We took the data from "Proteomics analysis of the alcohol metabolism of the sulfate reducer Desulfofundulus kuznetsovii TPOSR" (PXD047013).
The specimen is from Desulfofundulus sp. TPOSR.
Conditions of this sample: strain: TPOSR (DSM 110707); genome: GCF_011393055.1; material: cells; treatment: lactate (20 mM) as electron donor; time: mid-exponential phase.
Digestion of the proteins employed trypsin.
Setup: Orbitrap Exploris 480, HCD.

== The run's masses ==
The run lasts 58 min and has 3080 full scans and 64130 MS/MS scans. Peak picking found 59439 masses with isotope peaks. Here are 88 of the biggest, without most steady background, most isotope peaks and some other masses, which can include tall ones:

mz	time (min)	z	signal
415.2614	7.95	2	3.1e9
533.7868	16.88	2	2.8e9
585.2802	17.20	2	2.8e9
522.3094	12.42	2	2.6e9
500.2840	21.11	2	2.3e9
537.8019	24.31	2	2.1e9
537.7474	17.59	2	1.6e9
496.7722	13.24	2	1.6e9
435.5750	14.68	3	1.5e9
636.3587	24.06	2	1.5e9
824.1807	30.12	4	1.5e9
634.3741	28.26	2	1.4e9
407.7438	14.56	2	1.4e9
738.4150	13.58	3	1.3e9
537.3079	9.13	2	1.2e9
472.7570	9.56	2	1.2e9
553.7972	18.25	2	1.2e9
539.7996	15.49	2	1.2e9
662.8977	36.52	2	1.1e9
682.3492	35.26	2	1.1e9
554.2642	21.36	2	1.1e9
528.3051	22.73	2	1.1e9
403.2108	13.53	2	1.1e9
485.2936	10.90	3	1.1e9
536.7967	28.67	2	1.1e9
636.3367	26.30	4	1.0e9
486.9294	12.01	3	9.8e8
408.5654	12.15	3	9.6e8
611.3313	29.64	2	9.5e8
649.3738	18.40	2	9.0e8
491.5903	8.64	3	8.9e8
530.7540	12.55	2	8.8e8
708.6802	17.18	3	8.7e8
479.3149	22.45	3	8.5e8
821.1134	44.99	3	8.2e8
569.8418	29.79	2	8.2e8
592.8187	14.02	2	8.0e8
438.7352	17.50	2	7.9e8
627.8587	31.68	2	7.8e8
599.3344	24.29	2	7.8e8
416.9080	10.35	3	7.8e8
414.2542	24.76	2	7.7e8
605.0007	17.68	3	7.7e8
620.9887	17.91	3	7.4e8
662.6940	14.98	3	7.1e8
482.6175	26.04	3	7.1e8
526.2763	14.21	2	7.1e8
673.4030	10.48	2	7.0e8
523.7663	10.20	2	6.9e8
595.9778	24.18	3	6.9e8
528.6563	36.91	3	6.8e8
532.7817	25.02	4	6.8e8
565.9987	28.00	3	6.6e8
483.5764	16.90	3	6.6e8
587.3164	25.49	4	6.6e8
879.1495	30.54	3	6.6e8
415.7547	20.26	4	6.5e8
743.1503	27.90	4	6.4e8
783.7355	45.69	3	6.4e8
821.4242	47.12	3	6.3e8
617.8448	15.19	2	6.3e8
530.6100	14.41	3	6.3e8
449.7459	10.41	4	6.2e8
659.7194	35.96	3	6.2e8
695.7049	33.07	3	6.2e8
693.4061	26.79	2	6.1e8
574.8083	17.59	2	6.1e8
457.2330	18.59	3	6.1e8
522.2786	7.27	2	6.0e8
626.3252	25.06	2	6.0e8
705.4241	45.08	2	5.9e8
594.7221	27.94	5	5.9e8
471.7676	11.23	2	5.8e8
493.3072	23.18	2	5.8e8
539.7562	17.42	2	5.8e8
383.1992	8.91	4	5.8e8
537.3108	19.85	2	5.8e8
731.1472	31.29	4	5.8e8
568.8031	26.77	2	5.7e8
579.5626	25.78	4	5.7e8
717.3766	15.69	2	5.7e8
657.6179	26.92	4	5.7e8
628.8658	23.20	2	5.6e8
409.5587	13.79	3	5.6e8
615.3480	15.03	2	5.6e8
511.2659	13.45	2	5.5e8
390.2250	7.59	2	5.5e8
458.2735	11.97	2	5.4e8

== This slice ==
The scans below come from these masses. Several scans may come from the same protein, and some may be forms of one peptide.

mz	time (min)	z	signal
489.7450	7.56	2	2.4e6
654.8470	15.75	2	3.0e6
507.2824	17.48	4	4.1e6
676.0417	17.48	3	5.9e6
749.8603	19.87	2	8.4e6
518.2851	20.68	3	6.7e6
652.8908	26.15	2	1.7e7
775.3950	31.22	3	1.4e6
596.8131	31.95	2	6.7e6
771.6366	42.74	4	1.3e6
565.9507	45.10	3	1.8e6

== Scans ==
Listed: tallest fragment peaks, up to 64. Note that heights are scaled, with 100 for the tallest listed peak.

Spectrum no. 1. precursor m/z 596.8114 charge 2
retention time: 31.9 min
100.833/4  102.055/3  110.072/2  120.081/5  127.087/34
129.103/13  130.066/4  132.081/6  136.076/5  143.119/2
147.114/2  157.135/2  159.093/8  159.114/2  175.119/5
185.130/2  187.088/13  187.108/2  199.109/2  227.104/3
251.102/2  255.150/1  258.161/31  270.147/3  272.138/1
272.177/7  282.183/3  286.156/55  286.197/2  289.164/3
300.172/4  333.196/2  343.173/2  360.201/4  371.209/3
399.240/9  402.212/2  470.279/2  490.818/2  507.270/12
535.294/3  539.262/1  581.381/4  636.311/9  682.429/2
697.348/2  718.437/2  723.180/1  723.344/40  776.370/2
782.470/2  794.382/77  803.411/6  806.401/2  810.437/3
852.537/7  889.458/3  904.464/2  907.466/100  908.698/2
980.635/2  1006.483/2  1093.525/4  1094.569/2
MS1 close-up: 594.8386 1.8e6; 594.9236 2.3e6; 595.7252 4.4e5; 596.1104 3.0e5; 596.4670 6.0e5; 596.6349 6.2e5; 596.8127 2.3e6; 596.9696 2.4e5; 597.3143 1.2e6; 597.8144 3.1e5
What each peak is: y9 907.466; y8 794.382; b2 286.156; y7 723.344; a2 258.161; y5 507.270; b3 399.240; y6 636.311; W immonium 159.093; int. WL-CO 272.177; y1 175.119; F immonium 120.081; y4 360.201; int. WL 300.172; y9-H2O 889.458; y3 289.164; int. WLA 371.209; b4 470.279; b8 904.464; int. LA 185.130; int. LA-CO 157.135; y8-H2O 776.370; y4-NH3 343.173; y3-NH3 272.138
Peptide candidates:
  VWLASQ(deam)FAGGR [99%]
Protein: Ribose 5-phosphate isomerase B (SAMN02745219_02053, A0A1M6HMZ6, Desulfofundulus thermosubterraneus)

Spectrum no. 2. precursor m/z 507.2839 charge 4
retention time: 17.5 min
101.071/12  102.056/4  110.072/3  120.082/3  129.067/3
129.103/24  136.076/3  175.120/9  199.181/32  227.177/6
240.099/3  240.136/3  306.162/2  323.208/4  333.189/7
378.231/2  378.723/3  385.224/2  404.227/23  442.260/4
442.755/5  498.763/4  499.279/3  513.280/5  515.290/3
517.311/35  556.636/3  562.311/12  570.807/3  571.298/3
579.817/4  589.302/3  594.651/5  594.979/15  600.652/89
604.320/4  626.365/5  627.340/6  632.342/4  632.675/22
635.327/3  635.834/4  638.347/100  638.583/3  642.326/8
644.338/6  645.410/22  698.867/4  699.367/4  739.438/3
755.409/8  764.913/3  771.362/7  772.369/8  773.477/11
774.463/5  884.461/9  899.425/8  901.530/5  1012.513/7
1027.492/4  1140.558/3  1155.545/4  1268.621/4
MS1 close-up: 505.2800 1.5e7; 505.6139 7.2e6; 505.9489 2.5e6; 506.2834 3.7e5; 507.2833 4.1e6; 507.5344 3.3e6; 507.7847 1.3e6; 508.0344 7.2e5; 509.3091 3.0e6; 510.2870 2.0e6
What each peak is: y16^3 638.347; y15^3 600.652; y5 517.311; a2 199.181; y4 404.227; y6 645.410; Q immonium 101.071; y14^3 562.311; y7 773.477; y1 175.120; b12^2 755.409; y3 333.189; b10^2 627.340; b2 227.177; y11^2 644.338; int. DRLQ 513.280; y8-NH3^2 442.755; y8 901.530; y12-H2O^2 699.367; E immonium 102.056; y11-NH3^2 635.834; y10^2 579.817; y8-H2O^2 442.260; y6^2 323.208; y10-NH3^2 571.298; y10-H2O^2 570.807; b8^2 499.279; y9^2 515.290; y11-H2O^2 635.327; y13^2 764.913; y7-NH3^2 378.723; y7-H2O^2 378.231; int. LDR 385.224
Peptide candidates:
  LLDRLQEEQQQKIASAR [99%]
Protein: Peptide chain release factor 1 (prfA, A0A1M6HLM1, Desulfofundulus thermosubterraneus)

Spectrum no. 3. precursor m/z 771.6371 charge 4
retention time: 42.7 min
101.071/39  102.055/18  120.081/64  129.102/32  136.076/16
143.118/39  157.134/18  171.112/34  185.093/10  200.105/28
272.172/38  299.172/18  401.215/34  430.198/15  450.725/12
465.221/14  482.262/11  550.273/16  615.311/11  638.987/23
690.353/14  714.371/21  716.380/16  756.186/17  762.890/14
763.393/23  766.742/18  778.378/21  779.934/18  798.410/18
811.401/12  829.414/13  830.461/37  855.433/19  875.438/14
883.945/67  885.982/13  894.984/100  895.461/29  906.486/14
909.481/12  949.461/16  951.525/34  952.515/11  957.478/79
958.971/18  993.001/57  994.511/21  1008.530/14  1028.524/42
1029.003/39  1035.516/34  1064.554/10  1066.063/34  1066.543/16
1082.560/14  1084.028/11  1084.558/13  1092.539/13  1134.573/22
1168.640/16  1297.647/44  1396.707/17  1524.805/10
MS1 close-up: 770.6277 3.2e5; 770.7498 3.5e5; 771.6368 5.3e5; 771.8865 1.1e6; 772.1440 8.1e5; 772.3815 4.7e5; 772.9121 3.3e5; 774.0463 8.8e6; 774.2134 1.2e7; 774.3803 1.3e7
What each peak is: y16^2 957.478; y15^2 883.945; F immonium 120.081; y17^2 993.001; y10 1297.647; y18^2 1028.524; Q immonium 101.071; a2 143.118; y2 272.172; y8 1035.516; b2 171.112; y3 401.215; int. AQ 200.105; y12^2+i 763.393; y9 1134.573; y6 778.378; y14^2 855.433; b3 299.172; y13^2 798.410; E immonium 102.055; y11 1396.707; Y immonium 136.076; int. AQTE 430.198; y11-NH3^2 690.353; y12^2 762.890; y15-NH3^2 875.438; b8 829.414; y19^2 1092.539; b8-H2O 811.401; y19-NH3^2 1084.028; y5 615.311
Peptide candidates:
  AVQTAQTEAQAAFGNAQVYVEKYVDEPR [99%]
Protein: Biotin carboxylase (SAMN02745219_01776, A0A1M6GLE0, Desulfofundulus thermosubterraneus)

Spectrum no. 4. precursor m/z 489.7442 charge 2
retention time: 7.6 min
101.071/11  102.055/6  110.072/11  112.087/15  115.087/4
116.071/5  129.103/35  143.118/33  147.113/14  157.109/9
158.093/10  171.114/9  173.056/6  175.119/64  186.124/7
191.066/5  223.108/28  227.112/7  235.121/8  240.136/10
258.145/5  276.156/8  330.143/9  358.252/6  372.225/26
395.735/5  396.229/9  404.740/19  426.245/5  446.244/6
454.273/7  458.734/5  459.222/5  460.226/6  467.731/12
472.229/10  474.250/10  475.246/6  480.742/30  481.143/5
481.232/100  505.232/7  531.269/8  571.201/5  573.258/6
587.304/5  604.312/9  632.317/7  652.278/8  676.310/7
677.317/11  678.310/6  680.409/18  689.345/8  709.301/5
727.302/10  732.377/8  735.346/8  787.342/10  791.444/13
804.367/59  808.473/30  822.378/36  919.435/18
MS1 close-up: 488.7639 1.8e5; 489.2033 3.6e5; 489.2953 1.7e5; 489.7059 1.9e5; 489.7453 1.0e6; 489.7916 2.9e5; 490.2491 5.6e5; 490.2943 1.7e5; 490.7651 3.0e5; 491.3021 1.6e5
What each peak is: parent-NH3^2 481.232; y1 175.119; b8 804.367; y8 822.378; parent-H2O^2 480.742; R-NH3 immonium 112.087; b8-NH3 787.342; b4 474.250; int. VGT-H2O 240.136; y1-NH3 158.093; y3-NH3 330.143; y6 604.312; y1-H2O 157.109; b7 689.345; y7 735.346; b5 531.269; y5 505.232; b6 632.317; b2-NH3 227.112; int. GD 173.056; int. VGT 258.145
Peptide candidates:
  RSMVGTGDR [99%]
Protein: Peptide chain release factor 1 (prfA, A0A1M6HLM1, Desulfofundulus thermosubterraneus)

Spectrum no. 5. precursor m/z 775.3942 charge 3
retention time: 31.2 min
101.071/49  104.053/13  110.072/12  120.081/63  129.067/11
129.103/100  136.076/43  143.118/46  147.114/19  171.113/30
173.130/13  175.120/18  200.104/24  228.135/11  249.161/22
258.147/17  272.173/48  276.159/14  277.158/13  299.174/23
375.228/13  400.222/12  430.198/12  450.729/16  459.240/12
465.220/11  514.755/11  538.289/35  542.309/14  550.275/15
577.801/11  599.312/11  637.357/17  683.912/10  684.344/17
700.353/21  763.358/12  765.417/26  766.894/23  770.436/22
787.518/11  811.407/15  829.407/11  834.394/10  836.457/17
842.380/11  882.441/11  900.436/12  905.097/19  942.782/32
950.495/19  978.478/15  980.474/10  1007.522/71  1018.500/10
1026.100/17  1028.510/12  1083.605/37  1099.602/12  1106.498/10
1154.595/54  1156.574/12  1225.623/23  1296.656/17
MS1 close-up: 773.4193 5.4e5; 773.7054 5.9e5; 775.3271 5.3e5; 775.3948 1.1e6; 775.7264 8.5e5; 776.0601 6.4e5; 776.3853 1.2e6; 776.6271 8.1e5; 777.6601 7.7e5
Against scan 3, this peptide measures about 759.36 Da lighter. The peaks in common include scan 3's b2, b3 and b8. Shifted by that mass, divided by the ion's charge: scan 3's y8 to 276.159 (y2 here), y10 to 538.289 (y4 here), y11 to 637.357 (y5 here), y16^2 to 577.801 (y10^2 here).
What each peak is: y1-H2O 129.103; y9 1007.522; F immonium 120.081; y10 1154.595; Q immonium 101.071; a2 143.118; Y immonium 136.076; y4 538.289; b2 171.113; y6 765.417; int. AQ 200.104; y11 1225.623; b3 299.174; b7 700.353; y8 950.495; y1 147.114; y7 836.457; y5 637.357; y2-H2O 258.147; y12 1296.656; b8-H2O 811.407; y2 276.159; y3 375.228; b9 900.436; int. AQTE 430.198; b4 400.222; b10 1028.510; b6 599.312; b8 829.407; y10^2 577.801; b9-H2O 882.441; int. VQ 228.135
Peptide candidates:
  AVQTAQTEAQAAFGNAQVYVEK [99%]
Protein: Biotin carboxylase (SAMN02745219_01776, A0A1M6GLE0, Desulfofundulus thermosubterraneus)

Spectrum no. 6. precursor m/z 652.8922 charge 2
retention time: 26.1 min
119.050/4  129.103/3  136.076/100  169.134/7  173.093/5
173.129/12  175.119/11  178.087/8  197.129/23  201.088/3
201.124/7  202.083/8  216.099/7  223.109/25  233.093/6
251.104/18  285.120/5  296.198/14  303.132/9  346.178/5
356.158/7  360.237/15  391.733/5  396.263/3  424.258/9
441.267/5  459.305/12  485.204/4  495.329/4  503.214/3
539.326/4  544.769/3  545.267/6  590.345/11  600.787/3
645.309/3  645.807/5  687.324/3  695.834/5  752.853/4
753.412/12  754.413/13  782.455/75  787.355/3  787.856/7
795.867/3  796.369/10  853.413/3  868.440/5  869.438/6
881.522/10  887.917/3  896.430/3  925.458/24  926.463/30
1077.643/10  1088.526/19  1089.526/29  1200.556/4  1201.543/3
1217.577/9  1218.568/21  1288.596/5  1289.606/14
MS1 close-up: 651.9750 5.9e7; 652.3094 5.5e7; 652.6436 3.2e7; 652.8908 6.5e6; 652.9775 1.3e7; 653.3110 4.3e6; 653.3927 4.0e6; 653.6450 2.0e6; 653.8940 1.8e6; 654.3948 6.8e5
What each peak is: y8 782.455; y1 175.119; y11 1077.643; y9 881.522; b5 424.258; y9^2 441.267; y8^2 391.733; y11^2 539.326; a5 396.263
Peptide candidates:
  AGVPVVPGSPGVLR [90%]
Protein: Biotin carboxylase (SAMN02745219_01776, A0A1M6GLE0, Desulfofundulus thermosubterraneus)
Looks chimeric with: YSISNTAEYGDYMVGKR (3+, m/z 651.98): b2 251.104; y3 360.237; y4 459.305; y5 590.345; y6 753.412; y7 868.440; y8 925.458; y9 1088.526; y11 1288.596

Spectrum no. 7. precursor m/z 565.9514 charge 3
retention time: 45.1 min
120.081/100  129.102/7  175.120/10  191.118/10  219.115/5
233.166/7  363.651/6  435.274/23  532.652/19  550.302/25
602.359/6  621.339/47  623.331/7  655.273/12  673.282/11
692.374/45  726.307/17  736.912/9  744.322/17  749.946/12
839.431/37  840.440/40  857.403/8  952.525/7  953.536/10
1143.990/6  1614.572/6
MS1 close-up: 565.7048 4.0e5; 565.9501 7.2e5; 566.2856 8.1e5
What each peak is: F immonium 120.081; y5 621.339; y6 692.374; y4 550.302; y3 435.274; b9 744.322; b9-H2O 726.307; b8-H2O 655.273; b8 673.282; y1 175.120; int. FA-CO 191.118; b10 857.403; y8 952.525; int. FA 219.115
Peptide candidates:
  AGTGGEEAALFAADLFR [99%]
Protein: Peptide chain release factor 1 (prfA, A0A1M6HLM1, Desulfofundulus thermosubterraneus)

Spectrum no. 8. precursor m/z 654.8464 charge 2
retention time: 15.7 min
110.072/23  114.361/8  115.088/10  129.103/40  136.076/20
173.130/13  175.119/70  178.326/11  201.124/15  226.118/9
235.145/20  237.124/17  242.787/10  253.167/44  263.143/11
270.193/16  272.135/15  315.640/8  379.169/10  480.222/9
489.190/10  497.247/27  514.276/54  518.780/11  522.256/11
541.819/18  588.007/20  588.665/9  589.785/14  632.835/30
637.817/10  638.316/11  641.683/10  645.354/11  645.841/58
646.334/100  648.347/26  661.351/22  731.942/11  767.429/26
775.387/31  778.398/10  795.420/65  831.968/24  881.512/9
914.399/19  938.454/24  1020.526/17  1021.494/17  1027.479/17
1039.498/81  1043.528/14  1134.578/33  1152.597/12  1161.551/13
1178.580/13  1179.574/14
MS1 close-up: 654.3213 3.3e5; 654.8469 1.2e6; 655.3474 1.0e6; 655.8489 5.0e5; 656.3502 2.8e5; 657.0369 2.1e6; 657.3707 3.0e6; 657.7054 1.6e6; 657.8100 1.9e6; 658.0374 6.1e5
What each peak is: parent-NH3^2 646.334; y8 1039.498; y1 175.119; b6 795.420; parent-H2O^2 645.841; y4 514.276; b2-NH3 253.167; b9 1134.578; y6 775.387; y4-NH3 497.247; b5 648.347; y7 938.454; y5 661.351; Y immonium 136.076; y8-H2O 1021.494; b8 1020.526; b2 270.193; y2-NH3 272.135; y9-NH3+i 1179.574; y9-NH3^2 589.785; y9-NH3 1178.580; b6-NH3 778.398; int. PQ 226.118
Peptide candidates:
  IRTYNFPQNR [99%]
Protein: Peptide chain release factor 1 (prfA, A0A1M6HLM1, Desulfofundulus thermosubterraneus)

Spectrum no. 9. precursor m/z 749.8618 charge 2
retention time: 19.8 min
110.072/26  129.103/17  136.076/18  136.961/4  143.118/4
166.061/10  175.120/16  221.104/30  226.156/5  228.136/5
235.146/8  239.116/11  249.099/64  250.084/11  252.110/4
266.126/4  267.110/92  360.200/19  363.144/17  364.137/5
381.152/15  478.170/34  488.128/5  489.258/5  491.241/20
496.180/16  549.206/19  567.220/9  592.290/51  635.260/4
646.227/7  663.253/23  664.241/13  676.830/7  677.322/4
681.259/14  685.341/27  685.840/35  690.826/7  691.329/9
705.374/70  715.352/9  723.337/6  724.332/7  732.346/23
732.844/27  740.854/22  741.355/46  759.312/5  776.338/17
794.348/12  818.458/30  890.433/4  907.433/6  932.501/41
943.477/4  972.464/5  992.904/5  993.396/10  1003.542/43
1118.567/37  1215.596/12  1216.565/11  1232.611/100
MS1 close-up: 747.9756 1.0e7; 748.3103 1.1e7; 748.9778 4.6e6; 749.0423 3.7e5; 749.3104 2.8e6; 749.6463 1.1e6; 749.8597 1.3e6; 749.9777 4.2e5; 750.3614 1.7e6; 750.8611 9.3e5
What each peak is: y11 1232.611; b2 267.110; y6 705.374; b2-H2O 249.099; y5 592.290; parent-NH3^2 741.355; y9 1003.542; y8 932.501; y10 1118.567; y12^2+i 685.840; b4-H2O 478.170; y7 818.458; y12^2 685.341; H immonium 110.072; b6-H2O 663.253; parent-H2O^2 740.854; y4 491.241; y3 360.200; b5-H2O 549.206; b7-H2O 776.338; b3-H2O 363.144; b4 496.180; y1 175.120; b3 381.152; b6 681.259; b6-NH3 664.241; y11-NH3 1215.596; b7 794.348; a2 239.116; b5 567.220; y12-NH3^2 676.830; b8 907.433; int. NI 228.136; int. HN 252.110
Peptide candidates:
  EHNDANILTMGQR [99%]
Protein: Ribose 5-phosphate isomerase B (SAMN02745219_02053, A0A1M6HMZ6, Desulfofundulus thermosubterraneus)

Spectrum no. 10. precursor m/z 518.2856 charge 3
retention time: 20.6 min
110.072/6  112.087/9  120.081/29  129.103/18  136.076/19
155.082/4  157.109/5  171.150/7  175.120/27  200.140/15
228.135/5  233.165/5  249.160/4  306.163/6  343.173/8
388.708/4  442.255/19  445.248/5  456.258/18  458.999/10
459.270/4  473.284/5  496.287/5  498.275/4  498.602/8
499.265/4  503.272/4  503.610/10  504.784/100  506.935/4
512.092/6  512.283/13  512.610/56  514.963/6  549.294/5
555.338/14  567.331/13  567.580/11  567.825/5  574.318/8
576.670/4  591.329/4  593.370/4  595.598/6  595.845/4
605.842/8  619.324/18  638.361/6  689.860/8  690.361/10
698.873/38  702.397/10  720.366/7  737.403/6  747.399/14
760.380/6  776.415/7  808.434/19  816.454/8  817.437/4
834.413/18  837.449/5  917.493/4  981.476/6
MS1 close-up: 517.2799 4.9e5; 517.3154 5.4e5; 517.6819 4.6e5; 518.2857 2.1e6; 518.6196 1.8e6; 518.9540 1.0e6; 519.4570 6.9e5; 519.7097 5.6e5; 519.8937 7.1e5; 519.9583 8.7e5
What each peak is: parent-NH3^3 512.610; y11^2 698.873; F immonium 120.081; y1 175.120; Y immonium 136.076; y3-NH3 442.255; b4 456.258; b7 834.413; b5 619.324; y4-NH3 555.338; parent-H2O^3 512.283; y11-NH3^2 690.361; y5-NH3 702.397; R-NH3 immonium 112.087; b3 343.173; b11^2 689.860; y6-NH3 816.454; y9^2 605.842; b6 720.366; b8 981.476; y1-H2O 157.109; y8^2 549.294; a5 591.329; y3 459.270; y7-NH3 917.493
Peptide candidates:
  RGEIYTNFIQRR [99%]
Protein: Biotin carboxylase (SAMN02745219_01776, A0A1M6GLE0, Desulfofundulus thermosubterraneus)

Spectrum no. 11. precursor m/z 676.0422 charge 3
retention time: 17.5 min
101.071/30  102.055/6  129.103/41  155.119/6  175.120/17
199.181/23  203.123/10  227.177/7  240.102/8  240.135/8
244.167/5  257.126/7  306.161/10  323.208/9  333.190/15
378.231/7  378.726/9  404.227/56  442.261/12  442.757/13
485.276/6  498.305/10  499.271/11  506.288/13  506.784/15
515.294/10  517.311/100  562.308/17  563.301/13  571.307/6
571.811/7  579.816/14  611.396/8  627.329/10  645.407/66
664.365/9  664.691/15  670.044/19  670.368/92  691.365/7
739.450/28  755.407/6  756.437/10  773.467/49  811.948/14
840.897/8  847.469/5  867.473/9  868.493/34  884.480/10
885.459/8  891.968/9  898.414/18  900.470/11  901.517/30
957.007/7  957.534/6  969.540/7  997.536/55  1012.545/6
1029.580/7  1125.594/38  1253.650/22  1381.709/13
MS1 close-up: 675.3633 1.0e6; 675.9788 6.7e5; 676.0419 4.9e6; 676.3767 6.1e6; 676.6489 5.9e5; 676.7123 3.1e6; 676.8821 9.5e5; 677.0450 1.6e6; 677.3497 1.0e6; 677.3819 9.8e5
Same neutral mass as scan 2, in a different charge state and at about the same time. Shared peaks include scan 2's y5, y6, y6^2, y7, y8, y9^2, y10^2 and y14^3.
What each peak is: y5 517.311; parent-NH3^3 670.368; y6 645.407; y4 404.227; b8 997.536; y7 773.467; b9 1125.594; b7 868.493; y8 901.517; Q immonium 101.071; b6 739.450; a2 199.181; b10 1253.650; parent-H2O^3 670.044; y14^3 562.308; y1 175.120; y9-NH3^2 506.784; y3 333.190; b13^2 811.948; y10^2 579.816; b9^2 563.301; b11 1381.709; y9-H2O^2 506.288; y8-NH3^2 442.757; y8-H2O^2 442.261; y15^2 900.470; b8^2 499.271; b4 498.305; y7-NH3 756.437; y9^2 515.294; b10^2 627.329; y7-NH3^2 378.726; y15-NH3^2 891.968; y6^2 323.208; b5 611.396; y9 1029.580; y16^2 957.007; b2 227.177; int. QQ 257.126; y10-NH3^2+i 571.811; a8 969.540; y7-H2O^2 378.231; b11^2 691.365; b12^2 755.407; E immonium 102.055; y10-NH3^2 571.307; y9-NH3 1012.545; b14^2 847.469
Peptide candidates:
  LLDRLQEEQQQKIASAR [99%]
Protein: Peptide chain release factor 1 (prfA, A0A1M6HLM1, Desulfofundulus thermosubterraneus)

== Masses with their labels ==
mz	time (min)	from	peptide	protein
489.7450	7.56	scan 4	RSMVGTGDR	prfA
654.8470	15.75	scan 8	IRTYNFPQNR	prfA
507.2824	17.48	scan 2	LLDRLQEEQQQKIASAR	prfA
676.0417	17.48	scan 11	LLDRLQEEQQQKIASAR	prfA
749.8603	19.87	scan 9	EHNDANILTMGQR	Ribose 5-phosphate isomerase B (A0A1M6HMZ6)
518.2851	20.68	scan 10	RGEIYTNFIQRR	Biotin carboxylase (A0A1M6GLE0)
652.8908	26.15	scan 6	AGVPVVPGSPGVLR	Biotin carboxylase (A0A1M6GLE0)
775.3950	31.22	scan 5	AVQTAQTEAQAAFGNAQVYVEK	Biotin carboxylase (A0A1M6GLE0)
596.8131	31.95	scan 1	VWLASQ(deam)FAGGR	Ribose 5-phosphate isomerase B (A0A1M6HMZ6)
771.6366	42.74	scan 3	AVQTAQTEAQAAFGNAQVYVEKYVDEPR	Biotin carboxylase (A0A1M6GLE0)
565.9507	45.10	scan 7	AGTGGEEAALFAADLFR	prfA

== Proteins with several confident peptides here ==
- Scans 1 and 9: 2 peptides of Ribose 5-phosphate isomerase B (SAMN02745219_02053, A0A1M6HMZ6, Desulfofundulus thermosubterraneus). These scans cover residues 97-109 and 122-132 of its 196 residues.
- Scans 2, 4, 7, 8 and 11: 4 peptides of Peptide chain release factor 1 (prfA, A0A1M6HLM1, Desulfofundulus thermosubterraneus). These scans cover residues 116-132, 276-301 and 305-314 of its 357 residues.
- Scans 3, 5, 6 and 10: 4 peptides of Biotin carboxylase (SAMN02745219_01776, A0A1M6GLE0, Desulfofundulus thermosubterraneus). These scans cover residues 126-139, 180-207 and 433-444 of its 448 residues.